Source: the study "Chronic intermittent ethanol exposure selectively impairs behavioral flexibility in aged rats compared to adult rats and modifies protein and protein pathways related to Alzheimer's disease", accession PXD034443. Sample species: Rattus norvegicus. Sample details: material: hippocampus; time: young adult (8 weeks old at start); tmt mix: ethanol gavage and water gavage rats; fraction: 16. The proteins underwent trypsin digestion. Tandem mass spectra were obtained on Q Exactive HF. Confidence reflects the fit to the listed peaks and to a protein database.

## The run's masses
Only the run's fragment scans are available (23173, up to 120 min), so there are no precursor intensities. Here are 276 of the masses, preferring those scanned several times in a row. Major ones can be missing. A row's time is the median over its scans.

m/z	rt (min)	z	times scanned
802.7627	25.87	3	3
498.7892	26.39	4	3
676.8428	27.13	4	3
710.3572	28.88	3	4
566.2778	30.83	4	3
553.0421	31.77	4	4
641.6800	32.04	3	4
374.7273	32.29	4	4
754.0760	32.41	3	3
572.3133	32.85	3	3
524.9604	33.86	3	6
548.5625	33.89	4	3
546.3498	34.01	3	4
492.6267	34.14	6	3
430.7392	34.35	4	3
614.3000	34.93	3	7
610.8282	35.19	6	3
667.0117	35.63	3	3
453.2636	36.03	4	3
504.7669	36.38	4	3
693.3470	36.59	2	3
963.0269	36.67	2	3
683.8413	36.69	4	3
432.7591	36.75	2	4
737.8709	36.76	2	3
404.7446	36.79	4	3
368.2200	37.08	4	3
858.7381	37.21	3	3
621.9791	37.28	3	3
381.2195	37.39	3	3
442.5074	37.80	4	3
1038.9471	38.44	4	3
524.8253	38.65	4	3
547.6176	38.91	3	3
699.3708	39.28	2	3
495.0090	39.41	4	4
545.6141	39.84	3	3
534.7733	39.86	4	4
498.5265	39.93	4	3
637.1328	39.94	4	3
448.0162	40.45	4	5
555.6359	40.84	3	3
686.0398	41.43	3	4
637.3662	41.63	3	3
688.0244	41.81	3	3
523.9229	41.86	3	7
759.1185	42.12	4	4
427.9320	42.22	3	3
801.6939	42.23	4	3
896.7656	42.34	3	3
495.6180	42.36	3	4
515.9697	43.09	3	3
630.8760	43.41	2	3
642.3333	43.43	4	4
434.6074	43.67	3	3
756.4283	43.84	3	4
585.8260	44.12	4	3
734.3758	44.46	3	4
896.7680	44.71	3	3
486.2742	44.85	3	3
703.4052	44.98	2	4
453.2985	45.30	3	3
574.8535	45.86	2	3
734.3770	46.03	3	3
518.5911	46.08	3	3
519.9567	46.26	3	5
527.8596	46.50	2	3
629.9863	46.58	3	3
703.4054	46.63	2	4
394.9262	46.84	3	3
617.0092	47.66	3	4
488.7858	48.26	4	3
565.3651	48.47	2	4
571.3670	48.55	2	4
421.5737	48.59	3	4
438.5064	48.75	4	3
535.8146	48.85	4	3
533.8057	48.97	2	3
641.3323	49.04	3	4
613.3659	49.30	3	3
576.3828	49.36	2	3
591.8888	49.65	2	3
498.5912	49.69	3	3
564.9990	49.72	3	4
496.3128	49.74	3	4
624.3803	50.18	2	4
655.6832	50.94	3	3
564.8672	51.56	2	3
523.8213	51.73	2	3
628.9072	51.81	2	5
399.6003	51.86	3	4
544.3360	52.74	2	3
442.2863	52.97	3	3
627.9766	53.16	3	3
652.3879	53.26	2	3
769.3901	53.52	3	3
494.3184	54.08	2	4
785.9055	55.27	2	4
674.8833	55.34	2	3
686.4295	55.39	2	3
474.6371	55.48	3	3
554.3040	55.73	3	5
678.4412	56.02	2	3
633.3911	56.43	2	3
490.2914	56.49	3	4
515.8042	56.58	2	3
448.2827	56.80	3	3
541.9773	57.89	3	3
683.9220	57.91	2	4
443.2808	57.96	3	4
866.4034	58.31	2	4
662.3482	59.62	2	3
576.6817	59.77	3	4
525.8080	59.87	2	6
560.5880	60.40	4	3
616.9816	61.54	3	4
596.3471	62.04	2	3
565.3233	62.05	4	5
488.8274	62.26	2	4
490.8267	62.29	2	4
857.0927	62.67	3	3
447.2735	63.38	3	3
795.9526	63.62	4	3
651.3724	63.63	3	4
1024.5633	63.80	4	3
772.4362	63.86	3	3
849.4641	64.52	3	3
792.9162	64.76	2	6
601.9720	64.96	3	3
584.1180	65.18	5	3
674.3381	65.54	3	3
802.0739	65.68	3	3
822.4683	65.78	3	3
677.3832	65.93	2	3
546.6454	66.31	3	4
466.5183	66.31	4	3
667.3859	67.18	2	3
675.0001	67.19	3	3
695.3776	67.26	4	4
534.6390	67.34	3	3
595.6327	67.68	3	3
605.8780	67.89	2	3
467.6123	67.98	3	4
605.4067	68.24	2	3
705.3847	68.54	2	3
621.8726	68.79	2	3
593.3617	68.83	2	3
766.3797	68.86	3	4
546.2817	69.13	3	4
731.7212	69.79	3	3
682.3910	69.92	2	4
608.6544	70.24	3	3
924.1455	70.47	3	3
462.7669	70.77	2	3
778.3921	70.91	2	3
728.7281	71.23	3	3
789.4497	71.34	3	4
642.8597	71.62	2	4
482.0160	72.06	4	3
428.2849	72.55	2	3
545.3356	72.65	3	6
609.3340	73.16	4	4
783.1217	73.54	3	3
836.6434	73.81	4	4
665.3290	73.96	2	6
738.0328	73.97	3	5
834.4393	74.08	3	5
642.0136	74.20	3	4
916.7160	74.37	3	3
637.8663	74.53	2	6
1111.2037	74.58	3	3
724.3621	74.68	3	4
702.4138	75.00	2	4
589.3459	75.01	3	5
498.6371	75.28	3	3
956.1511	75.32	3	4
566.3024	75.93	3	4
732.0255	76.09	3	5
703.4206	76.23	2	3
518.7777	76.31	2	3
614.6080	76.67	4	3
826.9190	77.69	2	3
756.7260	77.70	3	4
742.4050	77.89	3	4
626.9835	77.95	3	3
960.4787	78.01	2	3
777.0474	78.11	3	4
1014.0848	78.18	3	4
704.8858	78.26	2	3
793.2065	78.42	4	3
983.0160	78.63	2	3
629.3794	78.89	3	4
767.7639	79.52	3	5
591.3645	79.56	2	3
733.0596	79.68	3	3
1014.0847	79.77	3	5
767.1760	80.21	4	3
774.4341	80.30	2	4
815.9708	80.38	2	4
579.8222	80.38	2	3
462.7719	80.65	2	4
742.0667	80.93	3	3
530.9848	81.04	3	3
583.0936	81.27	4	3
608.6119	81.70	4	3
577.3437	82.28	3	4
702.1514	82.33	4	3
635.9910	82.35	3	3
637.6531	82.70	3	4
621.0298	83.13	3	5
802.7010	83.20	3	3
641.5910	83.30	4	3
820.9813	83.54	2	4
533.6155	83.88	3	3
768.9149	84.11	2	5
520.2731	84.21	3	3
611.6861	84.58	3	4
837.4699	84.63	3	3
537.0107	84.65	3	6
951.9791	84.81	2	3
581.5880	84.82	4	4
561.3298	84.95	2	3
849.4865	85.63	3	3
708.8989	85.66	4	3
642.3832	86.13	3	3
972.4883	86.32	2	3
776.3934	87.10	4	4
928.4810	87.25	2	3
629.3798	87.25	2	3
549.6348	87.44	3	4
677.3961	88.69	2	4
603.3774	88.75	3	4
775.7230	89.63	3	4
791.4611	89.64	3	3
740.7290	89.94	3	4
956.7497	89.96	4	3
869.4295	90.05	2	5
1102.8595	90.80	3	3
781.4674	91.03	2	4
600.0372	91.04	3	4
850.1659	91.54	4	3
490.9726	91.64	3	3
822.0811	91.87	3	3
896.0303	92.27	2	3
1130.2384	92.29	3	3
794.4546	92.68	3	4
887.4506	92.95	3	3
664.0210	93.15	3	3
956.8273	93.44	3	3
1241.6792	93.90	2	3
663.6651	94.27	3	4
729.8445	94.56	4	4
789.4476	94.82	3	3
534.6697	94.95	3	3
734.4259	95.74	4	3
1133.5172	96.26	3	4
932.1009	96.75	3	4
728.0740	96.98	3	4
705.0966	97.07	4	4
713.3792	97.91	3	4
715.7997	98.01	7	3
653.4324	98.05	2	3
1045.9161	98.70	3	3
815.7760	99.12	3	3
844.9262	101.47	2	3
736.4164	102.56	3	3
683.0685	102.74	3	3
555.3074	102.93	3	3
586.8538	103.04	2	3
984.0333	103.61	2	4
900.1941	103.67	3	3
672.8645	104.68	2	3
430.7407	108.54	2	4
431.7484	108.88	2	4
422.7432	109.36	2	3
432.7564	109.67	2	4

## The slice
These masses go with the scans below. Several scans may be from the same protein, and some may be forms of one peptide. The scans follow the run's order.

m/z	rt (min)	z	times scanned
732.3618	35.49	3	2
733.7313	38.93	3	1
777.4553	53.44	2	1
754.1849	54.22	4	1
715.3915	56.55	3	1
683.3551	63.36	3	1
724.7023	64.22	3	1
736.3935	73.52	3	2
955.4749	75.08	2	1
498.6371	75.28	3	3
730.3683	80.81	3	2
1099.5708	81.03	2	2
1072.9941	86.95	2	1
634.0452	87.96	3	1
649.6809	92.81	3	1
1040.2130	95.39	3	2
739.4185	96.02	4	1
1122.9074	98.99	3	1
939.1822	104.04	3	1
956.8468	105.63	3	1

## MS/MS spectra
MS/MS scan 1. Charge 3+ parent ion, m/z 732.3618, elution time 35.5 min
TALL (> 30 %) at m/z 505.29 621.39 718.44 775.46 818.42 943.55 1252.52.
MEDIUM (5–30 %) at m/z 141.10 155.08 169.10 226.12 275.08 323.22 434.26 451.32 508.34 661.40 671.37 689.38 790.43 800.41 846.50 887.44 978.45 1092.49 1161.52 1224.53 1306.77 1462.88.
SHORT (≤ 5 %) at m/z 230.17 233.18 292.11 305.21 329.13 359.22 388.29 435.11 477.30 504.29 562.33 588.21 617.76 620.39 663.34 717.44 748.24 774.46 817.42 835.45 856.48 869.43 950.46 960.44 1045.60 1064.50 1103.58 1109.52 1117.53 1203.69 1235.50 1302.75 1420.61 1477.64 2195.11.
Identified fragments:
m/z 451.32: y1
m/z 508.34: y2
m/z 621.39: y3
m/z 718.44: y4
m/z 775.46: y5
m/z 846.50: y6
m/z 943.55: y7
m/z 1103.58: y8
m/z 434.26: b1
m/z 505.29: b2
m/z 689.38: b4
m/z 818.42: b5
m/z 978.45: b6
m/z 1092.49: b7
m/z 1252.52: b8
m/z 1420.61: b10
m/z 1477.64: b11
m/z 671.37: b4-18
m/z 800.41: b5-18
m/z 960.44: b6-18
m/z 1235.50: b8-17
m/z 477.30: a2
m/z 790.43: a5
m/z 950.46: a6
m/z 1064.50: a7
m/z 1224.53: a8
m/z 141.10: internal-AP-28
m/z 155.08: internal-GP
m/z 169.10: internal-AP
m/z 226.12: internal-PAG
m/z 275.08: internal-C[+57.0215]N
m/z 329.13: internal-C[+57.0215]PA
m/z 435.11: internal-C[+57.0215]NC[+57.0215]
m/z 588.21: internal-PSEC[+57.0215]N
m/z 748.24: internal-PSEC[+57.0215]NC[+57.0215]
m/z 305.21: intact tag
Leading candidate: [+304.2071]-EAPSEC[+57.0215]NC[+57.0215]PAGPP[+15.9949]GK[+304.2071]
Certainty: 0.75

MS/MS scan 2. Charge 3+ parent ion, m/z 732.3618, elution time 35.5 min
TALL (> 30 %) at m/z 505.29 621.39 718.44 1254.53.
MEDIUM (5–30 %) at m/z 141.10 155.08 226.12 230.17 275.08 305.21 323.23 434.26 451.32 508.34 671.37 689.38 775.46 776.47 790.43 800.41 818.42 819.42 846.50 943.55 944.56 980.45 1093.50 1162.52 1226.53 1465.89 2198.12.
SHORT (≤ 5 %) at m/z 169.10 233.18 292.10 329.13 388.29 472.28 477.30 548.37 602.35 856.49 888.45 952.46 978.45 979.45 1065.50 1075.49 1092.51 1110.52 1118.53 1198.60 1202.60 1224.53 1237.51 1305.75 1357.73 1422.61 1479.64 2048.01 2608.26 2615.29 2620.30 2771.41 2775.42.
Identified fragments:
m/z 451.32: y1
m/z 508.34: y2
m/z 621.39: y3
m/z 718.44: y4
m/z 775.46: y5
m/z 846.50: y6
m/z 943.55: y7
m/z 472.28: y7^2
m/z 434.26: b1
m/z 505.29: b2
m/z 602.35: b3
m/z 689.38: b4
m/z 818.42: b5
m/z 978.45: b6
m/z 671.37: b4-18
m/z 800.41: b5-18
m/z 477.30: a2
m/z 790.43: a5
m/z 141.10: internal-AP-28
m/z 155.08: internal-GP
m/z 169.10: internal-AP
m/z 226.12: internal-PAG
m/z 275.08: internal-C[+57.0215]N
m/z 329.13: internal-C[+57.0215]PA
m/z 305.21: intact tag
Leading candidate: [+304.2071]-EAPSEC[+57.0215]NC[+57.0215]PAGPP[+15.9949]GK[+304.2071]
Certainty: 0.90

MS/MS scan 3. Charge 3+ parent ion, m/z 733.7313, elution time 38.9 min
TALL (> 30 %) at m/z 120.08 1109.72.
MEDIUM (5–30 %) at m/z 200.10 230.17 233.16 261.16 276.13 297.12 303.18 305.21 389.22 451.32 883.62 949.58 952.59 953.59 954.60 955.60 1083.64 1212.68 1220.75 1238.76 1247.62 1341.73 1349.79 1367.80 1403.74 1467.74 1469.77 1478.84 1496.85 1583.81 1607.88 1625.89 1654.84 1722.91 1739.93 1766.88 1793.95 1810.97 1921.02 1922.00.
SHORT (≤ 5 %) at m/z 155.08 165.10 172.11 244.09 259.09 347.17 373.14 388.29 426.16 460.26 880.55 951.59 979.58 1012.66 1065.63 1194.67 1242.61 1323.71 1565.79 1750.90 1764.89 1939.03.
Identified fragments:
m/z 451.32: y1
m/z 883.62: y2
m/z 1012.66: y3
m/z 1109.72: y4
m/z 1238.76: y5
m/z 1367.80: y6
m/z 1496.85: y7
m/z 1625.89: y8
m/z 1739.93: y9
m/z 1810.97: y10
m/z 1939.03: y11
m/z 261.16: b2
m/z 389.22: b3
m/z 460.26: b4
m/z 1220.75: y5-18
m/z 1349.79: y6-18
m/z 1478.84: y7-18
m/z 1607.88: y8-18
m/z 1722.91: y9-17
m/z 1793.95: y10-17
m/z 1921.02: y11-18
m/z 1922.00: y11-17
m/z 233.16: a2
m/z 172.11: internal-QA-28
m/z 200.10: internal-QA
m/z 244.09: internal-NE
m/z 259.09: internal-EE
m/z 276.13: internal-FQ
m/z 347.17: internal-FQA
m/z 373.14: internal-NEE
m/z 120.08: immonium F
m/z 305.21: intact tag
Leading candidate: LFQANEEEEPEK[+304.2071]K[+304.2071]
Certainty: 0.99

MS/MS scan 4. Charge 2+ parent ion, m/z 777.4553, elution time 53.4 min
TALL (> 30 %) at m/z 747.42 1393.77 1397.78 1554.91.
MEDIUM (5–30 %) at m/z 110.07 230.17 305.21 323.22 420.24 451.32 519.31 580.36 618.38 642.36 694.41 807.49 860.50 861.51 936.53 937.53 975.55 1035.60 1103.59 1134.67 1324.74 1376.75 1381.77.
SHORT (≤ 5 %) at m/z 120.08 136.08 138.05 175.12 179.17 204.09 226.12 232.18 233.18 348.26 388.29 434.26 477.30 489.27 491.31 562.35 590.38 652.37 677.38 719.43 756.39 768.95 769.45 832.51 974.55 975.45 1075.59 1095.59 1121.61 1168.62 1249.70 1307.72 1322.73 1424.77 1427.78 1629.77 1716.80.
Identified fragments:
m/z 451.32: y1
m/z 580.36: y2
m/z 694.41: y3
m/z 807.49: y4
m/z 936.53: y5
m/z 1035.60: y6
m/z 1134.67: y7
m/z 420.24: b1
m/z 519.31: b2
m/z 618.38: b3
m/z 747.42: b4
m/z 860.50: b5
m/z 974.55: b6
m/z 1103.59: b7
m/z 562.35: y2-18
m/z 677.38: y3-17
m/z 491.31: a2
m/z 590.38: a3
m/z 719.43: a4
m/z 832.51: a5
m/z 1075.59: a7
m/z 305.21: intact tag
Leading candidate: [+304.2071]-DVVEINEK[+304.2071]
Certainty: 0.99

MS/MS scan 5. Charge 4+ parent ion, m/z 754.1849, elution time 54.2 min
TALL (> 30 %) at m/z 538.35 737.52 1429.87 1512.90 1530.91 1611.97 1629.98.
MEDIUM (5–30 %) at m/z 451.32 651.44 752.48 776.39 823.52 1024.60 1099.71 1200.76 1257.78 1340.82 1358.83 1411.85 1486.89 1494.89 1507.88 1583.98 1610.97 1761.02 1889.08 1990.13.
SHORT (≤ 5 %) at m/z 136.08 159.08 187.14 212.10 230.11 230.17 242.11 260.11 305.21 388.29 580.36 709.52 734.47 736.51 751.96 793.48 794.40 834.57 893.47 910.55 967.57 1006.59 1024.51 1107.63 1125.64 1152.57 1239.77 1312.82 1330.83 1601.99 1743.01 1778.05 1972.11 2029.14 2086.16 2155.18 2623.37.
Identified fragments:
m/z 451.32: y1
m/z 538.35: y2
m/z 651.44: y3
m/z 752.48: y4
m/z 823.52: y5
m/z 910.55: y6
m/z 967.57: y7
m/z 1024.60: y8
m/z 1125.64: y9
m/z 737.52: b1
m/z 834.57: b2
m/z 1099.71: b5
m/z 1200.76: b6
m/z 1257.78: b7
m/z 1358.83: b8
m/z 1429.87: b9
m/z 1530.91: b10
m/z 1629.98: b11
m/z 1761.02: b12
m/z 1889.08: b13
m/z 1990.13: b14
m/z 734.47: y4-18
m/z 1006.59: y8-18
m/z 1107.63: y9-18
m/z 1239.77: b7-18
m/z 1340.82: b8-18
m/z 1411.85: b9-18
m/z 1512.90: b10-18
m/z 1611.97: b11-18
m/z 1743.01: b12-18
m/z 1972.11: b14-18
m/z 2029.14: b15-18
m/z 2086.16: b16-18
m/z 709.52: a1
m/z 1330.83: a8
m/z 1601.99: a11
m/z 159.08: internal-TG
m/z 212.10: internal-QT-18
m/z 230.11: internal-QT
m/z 260.11: internal-MQ
m/z 305.21: intact tag
Leading candidate: [+304.2071]-K[+304.2071]PPPATGTATVMQTGGSATLSK[+304.2071]
Certainty: 0.99

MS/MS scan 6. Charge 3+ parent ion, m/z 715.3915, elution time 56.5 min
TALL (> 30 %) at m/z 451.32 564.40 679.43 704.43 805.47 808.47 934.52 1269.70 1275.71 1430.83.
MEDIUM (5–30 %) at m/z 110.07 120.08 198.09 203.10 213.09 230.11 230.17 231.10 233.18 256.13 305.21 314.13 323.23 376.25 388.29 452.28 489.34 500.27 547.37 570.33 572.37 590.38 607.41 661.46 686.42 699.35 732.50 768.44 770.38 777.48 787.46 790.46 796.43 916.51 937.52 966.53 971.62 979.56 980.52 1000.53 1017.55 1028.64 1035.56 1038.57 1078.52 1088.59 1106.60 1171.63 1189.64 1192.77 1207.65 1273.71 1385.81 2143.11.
Identified fragments:
m/z 451.32: y1
m/z 564.40: y2
m/z 679.43: y3
m/z 808.47: y4
m/z 937.52: y5
m/z 1038.57: y6
m/z 376.25: b1
m/z 489.34: b2
m/z 590.38: b3
m/z 704.43: b4
m/z 805.47: b5
m/z 934.52: b6
m/z 1035.56: b7
m/z 1106.60: b8
m/z 1207.65: b9
m/z 790.46: y4-18
m/z 572.37: b3-18
m/z 686.42: b4-18
m/z 787.46: b5-18
m/z 916.51: b6-18
m/z 1017.55: b7-18
m/z 1088.59: b8-18
m/z 1189.64: b9-18
m/z 777.48: a5
m/z 203.10: internal-TE-28
m/z 213.09: internal-TE-18
m/z 231.10: internal-TE
m/z 305.21: intact tag
Leading candidate: [+304.2071]-ALTNTETATEEDIK[+304.2071]
Certainty: 0.99

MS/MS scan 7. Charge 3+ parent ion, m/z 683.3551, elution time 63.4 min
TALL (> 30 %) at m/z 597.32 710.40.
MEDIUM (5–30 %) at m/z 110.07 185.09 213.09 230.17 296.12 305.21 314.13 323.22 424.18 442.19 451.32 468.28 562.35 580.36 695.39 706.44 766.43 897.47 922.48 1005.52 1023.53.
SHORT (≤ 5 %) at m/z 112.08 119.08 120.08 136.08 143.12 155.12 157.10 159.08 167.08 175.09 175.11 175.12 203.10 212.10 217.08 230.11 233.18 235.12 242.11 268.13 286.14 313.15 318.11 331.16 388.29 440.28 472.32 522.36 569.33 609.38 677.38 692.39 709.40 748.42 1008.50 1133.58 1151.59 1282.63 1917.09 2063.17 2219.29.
Identified fragments:
m/z 451.32: y1
m/z 580.36: y2
m/z 695.39: y3
m/z 766.43: y4
m/z 897.47: y5
m/z 468.28: b1
m/z 597.32: b2
m/z 710.40: b3
m/z 922.48: b5
m/z 1023.53: b6
m/z 1151.59: b7
m/z 1282.63: b8
m/z 562.35: y2-18
m/z 677.38: y3-18
m/z 748.42: y4-18
m/z 1008.50: y6-17
m/z 692.39: b3-18
m/z 1005.52: b6-18
m/z 1133.58: b7-18
m/z 440.28: a1
m/z 569.33: a2
m/z 185.09: internal-PD-28
m/z 212.10: internal-TQ-18
m/z 213.09: internal-PD
m/z 217.08: internal-DT
m/z 230.11: internal-TQ
m/z 296.12: internal-PDT-18
m/z 314.13: internal-PDT
m/z 318.11: internal-MAD
m/z 442.19: internal-PDTQ
m/z 136.08: immonium Y
m/z 305.21: intact tag
Leading candidate: [+304.2071]-YEIPDTQMADEK[+304.2071]
Certainty: 0.99

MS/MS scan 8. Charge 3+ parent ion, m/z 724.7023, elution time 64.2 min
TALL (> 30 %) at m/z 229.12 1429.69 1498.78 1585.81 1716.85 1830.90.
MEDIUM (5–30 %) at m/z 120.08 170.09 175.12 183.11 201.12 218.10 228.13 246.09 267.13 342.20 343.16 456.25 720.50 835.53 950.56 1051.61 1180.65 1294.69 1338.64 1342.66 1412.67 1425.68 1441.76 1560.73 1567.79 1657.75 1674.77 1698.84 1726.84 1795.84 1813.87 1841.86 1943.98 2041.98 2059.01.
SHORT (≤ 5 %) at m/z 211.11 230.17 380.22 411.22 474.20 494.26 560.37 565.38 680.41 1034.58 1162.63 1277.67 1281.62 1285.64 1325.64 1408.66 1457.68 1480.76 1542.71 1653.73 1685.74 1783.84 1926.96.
Identified fragments:
m/z 175.12: y1
m/z 720.50: y3
m/z 835.53: y4
m/z 950.56: y5
m/z 1051.61: y6
m/z 1180.65: y7
m/z 1294.69: y8
m/z 1441.76: y9
m/z 1498.78: y10
m/z 1585.81: y11
m/z 1716.85: y12
m/z 1830.90: y13
m/z 1943.98: y14
m/z 2059.01: y15
m/z 229.12: b2
m/z 342.20: b3
m/z 456.25: b4
m/z 1034.58: y6-17
m/z 1162.63: y7-18
m/z 1277.67: y8-17
m/z 1480.76: y10-18
m/z 1567.79: y11-18
m/z 1698.84: y12-18
m/z 1813.87: y13-17
m/z 1926.96: y14-17
m/z 2041.98: y15-17
m/z 211.11: b2-18
m/z 201.12: a2
m/z 218.10: internal-NM-28
m/z 228.13: internal-IN
m/z 246.09: internal-NM
m/z 343.16: internal-DIN
m/z 474.20: internal-DINM
m/z 120.08: immonium F
Leading candidate: IDINMSGFNETDDLK[+304.2071]R
Certainty: 0.99

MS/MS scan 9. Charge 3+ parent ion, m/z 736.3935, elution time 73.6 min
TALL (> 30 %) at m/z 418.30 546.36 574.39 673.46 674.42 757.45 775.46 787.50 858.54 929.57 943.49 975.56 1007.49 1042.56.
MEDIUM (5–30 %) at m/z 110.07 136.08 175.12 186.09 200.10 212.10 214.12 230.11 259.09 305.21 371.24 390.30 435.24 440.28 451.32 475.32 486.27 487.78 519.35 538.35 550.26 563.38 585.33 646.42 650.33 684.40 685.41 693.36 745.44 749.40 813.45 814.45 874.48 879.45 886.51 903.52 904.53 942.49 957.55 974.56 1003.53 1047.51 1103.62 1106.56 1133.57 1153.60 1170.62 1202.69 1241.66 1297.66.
Identified fragments:
m/z 175.12: y1
m/z 435.24: y3
m/z 550.26: y4
m/z 418.30: b1
m/z 546.36: b2
m/z 674.42: b3
m/z 775.46: b4
m/z 903.52: b5
m/z 974.56: b6
m/z 371.24: y3-64
m/z 486.27: y4-64
m/z 585.33: y5-64
m/z 684.40: y6-64
m/z 813.45: y7-64
m/z 942.49: y8-64
m/z 757.45: b4-18
m/z 390.30: a1
m/z 646.42: a3
m/z 305.21: intact tag
Leading candidate: [+304.2071]-LQQTQAQVEEVVDIM[+15.9949]R
Certainty: 0.99

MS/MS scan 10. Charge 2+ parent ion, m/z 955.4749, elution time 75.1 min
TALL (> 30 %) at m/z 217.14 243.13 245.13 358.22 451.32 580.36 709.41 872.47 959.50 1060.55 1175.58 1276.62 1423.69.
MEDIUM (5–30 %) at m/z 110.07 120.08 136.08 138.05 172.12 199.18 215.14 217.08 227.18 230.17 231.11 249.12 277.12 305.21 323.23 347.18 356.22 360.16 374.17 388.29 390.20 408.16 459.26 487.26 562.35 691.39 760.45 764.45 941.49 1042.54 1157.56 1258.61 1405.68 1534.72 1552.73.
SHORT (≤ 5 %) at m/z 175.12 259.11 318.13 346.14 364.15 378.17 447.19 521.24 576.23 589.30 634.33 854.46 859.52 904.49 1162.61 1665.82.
Identified fragments:
m/z 451.32: y1
m/z 580.36: y2
m/z 709.41: y3
m/z 872.47: y4
m/z 959.50: y5
m/z 1060.55: y6
m/z 1175.58: y7
m/z 1276.62: y8
m/z 1423.69: y9
m/z 1552.73: y10
m/z 1665.82: y11
m/z 245.13: b2
m/z 358.22: b3
m/z 487.26: b4
m/z 634.33: b5
m/z 562.35: y2-18
m/z 691.39: y3-18
m/z 854.46: y4-18
m/z 941.49: y5-18
m/z 1042.54: y6-18
m/z 1157.56: y7-18
m/z 1258.61: y8-18
m/z 1405.68: y9-18
m/z 1534.72: y10-18
m/z 217.14: a2
m/z 459.26: a4
m/z 199.18: internal-LL-28
m/z 215.14: internal-LE-28
m/z 217.08: internal-TD
m/z 227.18: internal-LL
m/z 231.11: internal-FT-18
m/z 243.13: internal-LE
m/z 249.12: internal-FT
m/z 259.11: internal-EF-18
m/z 277.12: internal-EF
m/z 318.13: internal-TDT
m/z 346.14: internal-FTD-18
m/z 356.22: internal-LLE
m/z 360.16: internal-EFT-18
m/z 364.15: internal-FTD
m/z 378.17: internal-EFT
m/z 390.20: internal-LEF
m/z 120.08: immonium F
m/z 136.08: immonium Y
m/z 305.21: intact tag
Leading candidate: MLLEFTDTSYEEK[+304.2071]
Certainty: 0.99

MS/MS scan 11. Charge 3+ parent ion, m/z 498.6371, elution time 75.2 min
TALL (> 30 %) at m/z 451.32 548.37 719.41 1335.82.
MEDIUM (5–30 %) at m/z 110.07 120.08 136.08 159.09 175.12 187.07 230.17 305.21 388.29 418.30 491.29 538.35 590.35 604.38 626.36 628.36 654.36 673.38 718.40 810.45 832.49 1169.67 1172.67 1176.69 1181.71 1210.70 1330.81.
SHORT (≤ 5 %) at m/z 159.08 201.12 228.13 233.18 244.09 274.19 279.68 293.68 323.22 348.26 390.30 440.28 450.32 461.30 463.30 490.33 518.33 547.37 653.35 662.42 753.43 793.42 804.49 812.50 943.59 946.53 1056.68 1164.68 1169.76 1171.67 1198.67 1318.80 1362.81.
Identified fragments:
m/z 451.32: y1
m/z 548.37: y2
m/z 662.42: y3
m/z 418.30: b1
m/z 604.38: b2
m/z 719.41: b3
m/z 832.49: b4
m/z 946.53: b5
m/z 390.30: a1
m/z 804.49: a4
m/z 228.13: internal-IN
m/z 159.09: immonium W
m/z 305.21: intact tag
Leading candidate: [+304.2071]-LWDINPK[+304.2071]
Certainty: 0.99

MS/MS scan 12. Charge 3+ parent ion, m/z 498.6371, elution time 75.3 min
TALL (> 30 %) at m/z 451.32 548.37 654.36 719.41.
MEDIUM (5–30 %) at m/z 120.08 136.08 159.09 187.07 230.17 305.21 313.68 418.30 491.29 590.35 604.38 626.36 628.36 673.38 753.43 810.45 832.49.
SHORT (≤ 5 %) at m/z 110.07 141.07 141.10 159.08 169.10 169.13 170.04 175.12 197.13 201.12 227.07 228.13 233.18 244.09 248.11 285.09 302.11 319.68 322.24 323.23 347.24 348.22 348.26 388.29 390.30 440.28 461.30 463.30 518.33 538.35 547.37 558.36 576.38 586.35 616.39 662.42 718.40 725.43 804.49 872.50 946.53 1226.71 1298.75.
Same precursor as scan 11 and at about the same time. Shared peaks include scan 11's b1, b2, b3, b4, b5, y1, y2 and y3.
Identified fragments:
m/z 451.32: y1
m/z 548.37: y2
m/z 662.42: y3
m/z 418.30: b1
m/z 604.38: b2
m/z 719.41: b3
m/z 832.49: b4
m/z 946.53: b5
m/z 390.30: a1
m/z 576.38: a2
m/z 804.49: a4
m/z 228.13: internal-IN
m/z 302.11: internal-WD
m/z 159.09: immonium W
m/z 305.21: intact tag
Leading candidate: [+304.2071]-LWDINPK[+304.2071]
Certainty: 0.99

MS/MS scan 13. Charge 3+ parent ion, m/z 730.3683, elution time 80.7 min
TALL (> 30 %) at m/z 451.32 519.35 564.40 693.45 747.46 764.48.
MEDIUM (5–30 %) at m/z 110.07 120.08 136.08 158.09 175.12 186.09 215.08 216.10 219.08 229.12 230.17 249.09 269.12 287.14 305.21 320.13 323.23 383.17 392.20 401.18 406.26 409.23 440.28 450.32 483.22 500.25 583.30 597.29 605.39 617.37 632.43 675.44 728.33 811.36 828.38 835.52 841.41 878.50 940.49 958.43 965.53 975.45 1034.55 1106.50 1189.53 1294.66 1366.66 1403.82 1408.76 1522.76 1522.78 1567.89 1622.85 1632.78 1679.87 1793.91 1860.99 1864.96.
Identified fragments:
m/z 451.32: y1
m/z 564.40: y2
m/z 693.45: y3
m/z 764.48: y4
m/z 835.52: y5
m/z 186.09: b2
m/z 287.14: b3
m/z 401.18: b4
m/z 500.25: b5
m/z 828.38: b8
m/z 975.45: b9
m/z 1106.50: b10
m/z 675.44: y3-18
m/z 747.46: y4-17
m/z 965.53: y6-17
m/z 269.12: b3-18
m/z 383.17: b4-18
m/z 483.22: b5-17
m/z 811.36: b8-17
m/z 958.43: b9-17
m/z 1189.53: b11-18
m/z 158.09: a2
m/z 216.10: internal-TN
m/z 219.08: internal-M[+15.9949]A
m/z 229.12: internal-VE
m/z 249.09: internal-TM[+15.9949]
m/z 320.13: internal-TM[+15.9949]A
m/z 120.08: immonium F
m/z 305.21: intact tag
Leading candidate: NATNVEQAFMTM[+15.9949]AAEIK[+304.2071]
Certainty: 0.95

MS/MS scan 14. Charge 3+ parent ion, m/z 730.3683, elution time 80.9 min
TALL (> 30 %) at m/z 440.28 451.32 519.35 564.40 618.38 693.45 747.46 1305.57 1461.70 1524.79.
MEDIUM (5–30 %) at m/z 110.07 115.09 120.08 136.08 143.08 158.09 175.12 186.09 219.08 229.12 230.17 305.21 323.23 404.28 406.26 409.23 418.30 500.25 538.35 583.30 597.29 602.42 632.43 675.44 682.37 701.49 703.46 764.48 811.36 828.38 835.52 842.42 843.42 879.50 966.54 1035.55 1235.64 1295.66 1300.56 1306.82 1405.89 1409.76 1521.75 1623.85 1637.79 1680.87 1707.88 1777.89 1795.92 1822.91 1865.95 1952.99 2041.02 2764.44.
The same precursor as scan 13 and at about the same time. The peaks in common include that scan's b2, b5, b8, y1, y2, y3, y4 and y5.
Identified fragments:
m/z 451.32: y1
m/z 564.40: y2
m/z 693.45: y3
m/z 764.48: y4
m/z 835.52: y5
m/z 186.09: b2
m/z 500.25: b5
m/z 828.38: b8
m/z 675.44: y3-18
m/z 747.46: y4-17
m/z 811.36: b8-17
m/z 158.09: a2
m/z 120.08: immonium F
m/z 305.21: intact tag
Leading candidate: NATNVEQAFMTM[+15.9949]AAEIK[+304.2071]
Certainty: 0.55
Could also be: NATNVEQAFM[+15.9949]TMAAEIK[+304.2071] (0.45)
Positional isomers that this scan does not fully resolve.

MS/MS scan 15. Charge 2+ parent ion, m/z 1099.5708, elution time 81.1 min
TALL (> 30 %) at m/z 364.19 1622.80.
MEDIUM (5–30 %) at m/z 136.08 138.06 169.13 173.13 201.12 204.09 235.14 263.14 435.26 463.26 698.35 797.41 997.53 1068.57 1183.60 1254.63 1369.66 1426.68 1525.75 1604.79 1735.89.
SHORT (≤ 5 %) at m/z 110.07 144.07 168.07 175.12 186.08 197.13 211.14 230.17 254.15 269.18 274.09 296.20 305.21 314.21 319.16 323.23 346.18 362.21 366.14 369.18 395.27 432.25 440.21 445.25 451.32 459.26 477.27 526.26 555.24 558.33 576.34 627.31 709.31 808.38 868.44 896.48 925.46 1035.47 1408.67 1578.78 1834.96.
Identified fragments:
m/z 175.12: y1
m/z 526.26: y4
m/z 627.31: y5
m/z 698.35: y6
m/z 797.41: y7
m/z 896.48: y8
m/z 997.53: y9
m/z 1068.57: y10
m/z 1183.60: y11
m/z 1254.63: y12
m/z 1369.66: y13
m/z 1426.68: y14
m/z 1525.75: y15
m/z 1622.80: y16
m/z 1735.89: y17
m/z 868.44: y17^2
m/z 1834.96: y18
m/z 201.12: b2
m/z 364.19: b3
m/z 463.26: b4
m/z 576.34: b5
m/z 1408.67: y14-18
m/z 1604.79: y16-18
m/z 346.18: b3-18
m/z 445.25: b4-18
m/z 558.33: b5-18
m/z 173.13: a2
m/z 435.26: a4
m/z 169.13: internal-PV-28
m/z 197.13: internal-PV
m/z 211.14: internal-LP
m/z 235.14: internal-VY-28
m/z 254.15: internal-PVG
m/z 263.14: internal-VY
m/z 362.21: internal-VYV
m/z 369.18: internal-PVGD
m/z 440.21: internal-PVGDA
m/z 555.24: internal-PVGDAD
m/z 136.08: immonium Y
Leading candidate: TVYVLPVGDADATVVATTSYR
Certainty: 0.99

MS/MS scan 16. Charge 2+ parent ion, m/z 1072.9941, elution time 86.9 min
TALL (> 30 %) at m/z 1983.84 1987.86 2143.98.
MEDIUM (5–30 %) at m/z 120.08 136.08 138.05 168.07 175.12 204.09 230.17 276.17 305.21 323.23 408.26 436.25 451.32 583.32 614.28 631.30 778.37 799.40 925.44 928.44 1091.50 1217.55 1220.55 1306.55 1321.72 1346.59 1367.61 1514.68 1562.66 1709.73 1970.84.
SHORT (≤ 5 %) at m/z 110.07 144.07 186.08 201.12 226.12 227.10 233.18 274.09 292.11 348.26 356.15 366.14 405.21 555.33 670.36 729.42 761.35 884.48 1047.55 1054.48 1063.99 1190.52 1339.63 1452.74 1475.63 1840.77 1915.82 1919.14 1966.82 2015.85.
Identified fragments:
m/z 175.12: y1
m/z 276.17: y2
m/z 405.21: y3
m/z 631.30: y5
m/z 778.37: y6
m/z 925.44: y7
m/z 1054.48: y8
m/z 1217.55: y9
m/z 1346.59: y10
m/z 1475.63: y11
m/z 1562.66: y12
m/z 1709.73: y13
m/z 436.25: b1
m/z 583.32: b2
m/z 670.36: b3
m/z 799.40: b4
m/z 928.44: b5
m/z 1091.50: b6
m/z 1220.55: b7
m/z 1367.61: b8
m/z 1514.68: b9
m/z 614.28: y5-17
m/z 761.35: y6-17
m/z 408.26: a1
m/z 555.33: a2
m/z 1339.63: a8
m/z 1063.99: prec-18^2
m/z 356.15: internal-PEE
m/z 120.08: immonium F
m/z 136.08: immonium Y
m/z 305.21: intact tag
Leading candidate: [+304.2071]-MFSEEYEFFPEETR
Certainty: 0.99

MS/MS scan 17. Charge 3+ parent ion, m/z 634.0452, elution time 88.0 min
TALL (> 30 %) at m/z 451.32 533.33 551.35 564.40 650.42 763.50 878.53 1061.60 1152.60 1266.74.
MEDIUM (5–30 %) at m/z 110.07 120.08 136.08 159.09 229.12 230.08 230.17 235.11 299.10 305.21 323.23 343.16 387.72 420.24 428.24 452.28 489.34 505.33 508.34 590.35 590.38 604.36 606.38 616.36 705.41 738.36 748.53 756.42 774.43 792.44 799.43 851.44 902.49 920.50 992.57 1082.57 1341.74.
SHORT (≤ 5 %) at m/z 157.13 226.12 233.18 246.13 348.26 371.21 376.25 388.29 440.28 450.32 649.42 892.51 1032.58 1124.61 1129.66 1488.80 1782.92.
Identified fragments:
m/z 451.32: y1
m/z 564.40: y2
m/z 748.53: y4
m/z 452.28: b1
m/z 551.35: b2
m/z 650.42: b3
m/z 763.50: b4
m/z 878.53: b5
m/z 992.57: b6
m/z 1152.60: b7
m/z 1124.61: a7
m/z 229.12: internal-ID
m/z 230.08: internal-DN
m/z 343.16: internal-IDN
m/z 120.08: immonium F
m/z 305.21: intact tag
Leading candidate: [+304.2071]-FVVIDNC[+57.0215]IALK[+304.2071]
Certainty: 0.99

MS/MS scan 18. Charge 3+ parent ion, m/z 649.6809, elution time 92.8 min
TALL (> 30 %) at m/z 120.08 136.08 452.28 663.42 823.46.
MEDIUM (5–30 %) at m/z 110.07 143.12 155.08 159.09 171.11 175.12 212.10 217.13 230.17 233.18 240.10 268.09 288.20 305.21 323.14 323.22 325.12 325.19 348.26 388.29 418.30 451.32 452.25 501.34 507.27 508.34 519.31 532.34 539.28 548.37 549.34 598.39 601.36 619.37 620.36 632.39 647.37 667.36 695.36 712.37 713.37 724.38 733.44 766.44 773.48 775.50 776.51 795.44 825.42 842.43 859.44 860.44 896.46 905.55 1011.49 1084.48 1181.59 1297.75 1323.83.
Identified fragments:
m/z 175.12: y1
m/z 667.36: y5
m/z 724.38: y6
m/z 825.42: y7
m/z 896.46: y8
m/z 1011.49: y9
m/z 1181.59: y11
m/z 418.30: b1
m/z 532.34: b2
m/z 619.37: b3
m/z 766.44: b4
m/z 823.46: b5
m/z 601.36: b3-18
m/z 120.08: immonium F
m/z 305.21: intact tag
Leading candidate: [+304.2071]-LNSFGLDATGPFFTR
Certainty: 0.99

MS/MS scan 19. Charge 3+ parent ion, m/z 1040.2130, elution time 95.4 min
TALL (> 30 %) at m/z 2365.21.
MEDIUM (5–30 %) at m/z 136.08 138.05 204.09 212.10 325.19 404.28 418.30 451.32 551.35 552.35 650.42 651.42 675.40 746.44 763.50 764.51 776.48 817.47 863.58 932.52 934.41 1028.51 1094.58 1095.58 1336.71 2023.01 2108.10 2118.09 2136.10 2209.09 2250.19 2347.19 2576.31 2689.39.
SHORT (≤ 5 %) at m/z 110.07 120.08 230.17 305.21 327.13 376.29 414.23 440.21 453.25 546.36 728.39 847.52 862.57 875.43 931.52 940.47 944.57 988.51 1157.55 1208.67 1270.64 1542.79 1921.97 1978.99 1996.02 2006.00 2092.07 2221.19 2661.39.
Identified fragments:
m/z 418.30: b1
m/z 546.36: b2
m/z 675.40: b3
m/z 746.44: b4
m/z 817.47: b5
m/z 931.52: b6
m/z 1094.58: b7
m/z 1336.71: b9
m/z 414.23: y4-18
m/z 2118.09: b16-17
m/z 136.08: immonium Y
m/z 305.21: intact tag
m/z 1095.58: b7 13C
Leading candidate: [+304.2071]-LQEAANYIESPDRETILDPNLQATL
Certainty: 0.90

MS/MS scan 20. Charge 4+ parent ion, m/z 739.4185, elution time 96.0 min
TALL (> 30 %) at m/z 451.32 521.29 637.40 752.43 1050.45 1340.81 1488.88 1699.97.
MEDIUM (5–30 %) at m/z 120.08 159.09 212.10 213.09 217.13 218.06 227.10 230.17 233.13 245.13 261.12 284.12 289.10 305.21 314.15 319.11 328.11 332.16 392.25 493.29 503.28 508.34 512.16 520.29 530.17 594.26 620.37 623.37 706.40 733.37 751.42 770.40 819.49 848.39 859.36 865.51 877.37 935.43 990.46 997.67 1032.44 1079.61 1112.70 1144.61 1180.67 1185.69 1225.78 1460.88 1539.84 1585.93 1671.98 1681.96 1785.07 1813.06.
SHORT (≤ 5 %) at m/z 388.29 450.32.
Identified fragments:
m/z 451.32: y1
m/z 508.34: y2
m/z 623.37: y3
m/z 770.40: y4
m/z 997.67: b3
m/z 1112.70: b4
m/z 1225.78: b5
m/z 1340.81: b6
m/z 706.40: y4-64
m/z 819.49: y5-64
m/z 1079.61: y7-64
m/z 120.08: immonium F
m/z 305.21: intact tag
Leading candidate: [+304.2071]-FK[+304.2071]LDLDFPNLPYLM[+15.9949]DGK[+304.2071]
Certainty: 0.99

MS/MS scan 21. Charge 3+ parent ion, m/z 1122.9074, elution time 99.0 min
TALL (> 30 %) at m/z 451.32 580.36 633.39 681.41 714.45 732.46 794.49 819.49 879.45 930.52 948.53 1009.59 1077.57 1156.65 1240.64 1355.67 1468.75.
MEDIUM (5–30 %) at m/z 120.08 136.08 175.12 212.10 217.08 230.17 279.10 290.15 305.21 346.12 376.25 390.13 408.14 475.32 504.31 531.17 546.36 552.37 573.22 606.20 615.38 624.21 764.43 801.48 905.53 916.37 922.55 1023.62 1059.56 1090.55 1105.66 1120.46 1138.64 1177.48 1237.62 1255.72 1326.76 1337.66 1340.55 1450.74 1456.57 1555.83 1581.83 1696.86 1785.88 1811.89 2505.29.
Identified fragments:
m/z 451.32: y1
m/z 580.36: y2
m/z 681.41: y3
m/z 794.49: y4
m/z 922.55: y5
m/z 1009.59: y6
m/z 1156.65: y7
m/z 1255.72: y8
m/z 1326.76: y9
m/z 1555.83: y12
m/z 1785.88: y14
m/z 376.25: b1
m/z 475.32: b2
m/z 546.36: b3
m/z 633.39: b4
m/z 732.46: b5
m/z 819.49: b6
m/z 948.53: b7
m/z 1077.57: b8
m/z 1240.64: b9
m/z 1355.67: b10
m/z 1468.75: b11
m/z 1581.83: b12
m/z 1696.86: b13
m/z 1811.89: b14
m/z 905.53: y5-17
m/z 1138.64: y7-18
m/z 615.38: b4-18
m/z 714.45: b5-18
m/z 801.48: b6-18
m/z 930.52: b7-18
m/z 1059.56: b8-18
m/z 1337.66: b10-18
m/z 1450.74: b11-18
m/z 217.08: internal-SE
m/z 279.10: internal-YD
m/z 346.12: internal-SEE
m/z 390.13: internal-EYD-18
m/z 408.14: internal-EYD
m/z 120.08: immonium F
m/z 136.08: immonium Y
m/z 305.21: intact tag
Leading candidate: [+304.2071]-AVASVSEEYDLLDDGGDAVFSQLTEK[+304.2071]
Certainty: 0.99

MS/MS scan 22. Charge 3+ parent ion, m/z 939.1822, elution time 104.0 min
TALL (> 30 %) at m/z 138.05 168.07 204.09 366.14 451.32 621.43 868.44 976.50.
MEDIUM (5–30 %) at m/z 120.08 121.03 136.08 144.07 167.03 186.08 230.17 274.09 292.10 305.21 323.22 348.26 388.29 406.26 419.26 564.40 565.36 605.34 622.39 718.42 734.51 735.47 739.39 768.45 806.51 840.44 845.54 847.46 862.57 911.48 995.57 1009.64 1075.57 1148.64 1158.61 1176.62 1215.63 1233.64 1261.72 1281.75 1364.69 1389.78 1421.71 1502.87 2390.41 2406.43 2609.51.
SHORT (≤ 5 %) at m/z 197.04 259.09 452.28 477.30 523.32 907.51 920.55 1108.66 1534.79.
Identified fragments:
m/z 451.32: y1
m/z 564.40: y2
m/z 621.43: y3
m/z 734.51: y4
m/z 862.57: y5
m/z 1009.64: y6
m/z 1281.75: y9
m/z 419.26: b1
m/z 605.34: b2
m/z 718.42: b3
m/z 847.46: b4
m/z 976.50: b5
m/z 1075.57: b6
m/z 1176.62: b7
m/z 1233.64: b8
m/z 1364.69: b9
m/z 1421.71: b10
m/z 1534.79: b11
m/z 845.54: y5-17
m/z 1158.61: b7-18
m/z 1215.63: b8-18
m/z 120.08: immonium F
m/z 305.21: intact tag
Leading candidate: [+304.2071]-NWIEEVTGMGIGTNFQLGLK[+304.2071]
Certainty: 0.99

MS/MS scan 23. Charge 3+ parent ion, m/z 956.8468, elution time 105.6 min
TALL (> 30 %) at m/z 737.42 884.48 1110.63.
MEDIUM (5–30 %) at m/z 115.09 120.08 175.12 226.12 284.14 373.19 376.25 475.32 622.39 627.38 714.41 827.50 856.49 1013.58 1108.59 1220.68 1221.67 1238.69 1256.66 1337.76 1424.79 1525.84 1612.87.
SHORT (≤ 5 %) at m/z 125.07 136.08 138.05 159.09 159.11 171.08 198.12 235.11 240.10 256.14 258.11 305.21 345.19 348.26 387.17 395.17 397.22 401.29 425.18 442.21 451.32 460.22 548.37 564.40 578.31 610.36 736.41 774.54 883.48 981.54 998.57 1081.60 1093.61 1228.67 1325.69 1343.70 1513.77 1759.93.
Identified fragments:
m/z 175.12: y1
m/z 401.29: y3
m/z 627.38: y5
m/z 714.41: y6
m/z 827.50: y7
m/z 1013.58: y8
m/z 1110.63: y9
m/z 1238.69: y10
m/z 1337.76: y11
m/z 1424.79: y12
m/z 1525.84: y13
m/z 1612.87: y14
m/z 1759.93: y15
m/z 376.25: b1
m/z 475.32: b2
m/z 622.39: b3
m/z 737.42: b4
m/z 884.48: b5
m/z 981.54: b6
m/z 1256.66: b8
m/z 1343.70: b9
m/z 610.36: y5-17
m/z 1093.61: y9-17
m/z 1220.68: y10-18
m/z 1221.67: y10-17
m/z 1325.69: b9-18
m/z 1513.77: b11-18
m/z 348.26: a1
m/z 856.49: a5
m/z 1228.67: a8
m/z 198.12: internal-PQ-28
m/z 226.12: internal-PQ
m/z 235.11: internal-FS
m/z 256.14: internal-PW-28
m/z 284.14: internal-PW
m/z 373.19: internal-FPQ
m/z 397.22: internal-PWL
m/z 460.22: internal-PQFS
m/z 120.08: immonium F
m/z 159.09: immonium W
m/z 305.21: intact tag
Leading candidate: [+304.2071]-AVFDFPQFSTSVQPWLSPELLR
Certainty: 0.99

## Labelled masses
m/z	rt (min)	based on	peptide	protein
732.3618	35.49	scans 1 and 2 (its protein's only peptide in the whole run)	[+304.2071]-EAPSEC[+57.0215]NC[+57.0215]PAGPP[+15.9949]GK[+304.2071]	Col25a1 (rests on one peptide)
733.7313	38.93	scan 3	LFQANEEEEPEK[+304.2071]K[+304.2071]	Nav1
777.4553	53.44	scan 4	[+304.2071]-DVVEINEK[+304.2071]	Cyld
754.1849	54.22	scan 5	[+304.2071]-K[+304.2071]PPPATGTATVMQTGGSATLSK[+304.2071]	Nav1
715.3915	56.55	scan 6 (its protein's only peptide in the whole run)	[+304.2071]-ALTNTETATEEDIK[+304.2071]	Samd9 (rests on one peptide)
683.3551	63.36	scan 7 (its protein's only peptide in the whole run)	[+304.2071]-YEIPDTQMADEK[+304.2071]	Asic1 (rests on one peptide)
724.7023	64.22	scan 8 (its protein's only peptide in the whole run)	IDINMSGFNETDDLK[+304.2071]R	Pls3 (rests on one peptide)
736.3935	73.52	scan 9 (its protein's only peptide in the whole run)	[+304.2071]-LQQTQAQVEEVVDIM[+15.9949]R	Vamp1 (rests on one peptide)
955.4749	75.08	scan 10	MLLEFTDTSYEEK[+304.2071]	Gstm5
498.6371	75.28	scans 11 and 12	[+304.2071]-LWDINPK[+304.2071]	Ttc3
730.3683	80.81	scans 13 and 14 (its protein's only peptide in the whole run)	NATNVEQAFMTM[+15.9949]AAEIK[+304.2071]	Rab1b (rests on one peptide)
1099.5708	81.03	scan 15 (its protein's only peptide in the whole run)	TVYVLPVGDADATVVATTSYR	Map6d1 (rests on one peptide)
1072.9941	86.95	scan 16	[+304.2071]-MFSEEYEFFPEETR	Ttc3
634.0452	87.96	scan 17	[+304.2071]-FVVIDNC[+57.0215]IALK[+304.2071]	Ttc3
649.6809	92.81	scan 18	[+304.2071]-LNSFGLDATGPFFTR	Ttc3
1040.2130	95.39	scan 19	[+304.2071]-LQEAANYIESPDRETILDPNLQATL	Nav1
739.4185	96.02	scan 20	[+304.2071]-FK[+304.2071]LDLDFPNLPYLM[+15.9949]DGK[+304.2071]	Gstm5
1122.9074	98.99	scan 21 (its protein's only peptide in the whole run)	[+304.2071]-AVASVSEEYDLLDDGGDAVFSQLTEK[+304.2071]	Ythdc2 (rests on one peptide)
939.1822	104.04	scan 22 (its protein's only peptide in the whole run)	[+304.2071]-NWIEEVTGMGIGTNFQLGLK[+304.2071]	Cnn3 (rests on one peptide)
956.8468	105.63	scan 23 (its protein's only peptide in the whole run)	[+304.2071]-AVFDFPQFSTSVQPWLSPELLR	STE20-related kinase adapter protein beta (A6IP89) (rests on one peptide)

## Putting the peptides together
- Scans 3, 5 and 19: 3 peptides of Neuron navigator 1 (Nav1, D4A5I4). These scans cover residues 889-910, 1568-1580 and 2128-2152 of its 2152 residues.
- Scans 10 and 20: 2 peptides of Glutathione S-transferase Mu 5 (Gstm5, Q9Z1B2). These scans cover residues 23-35 and 55-71 of its 225 residues.
- Scans 11, 12, 16, 17 and 18: 4 peptides of E3 ubiquitin-protein ligase TTC3 (Ttc3, D3ZSP7). These scans cover residues 930-944, 1117-1123, 1149-1162 and 1181-1191 of its 2000 residues.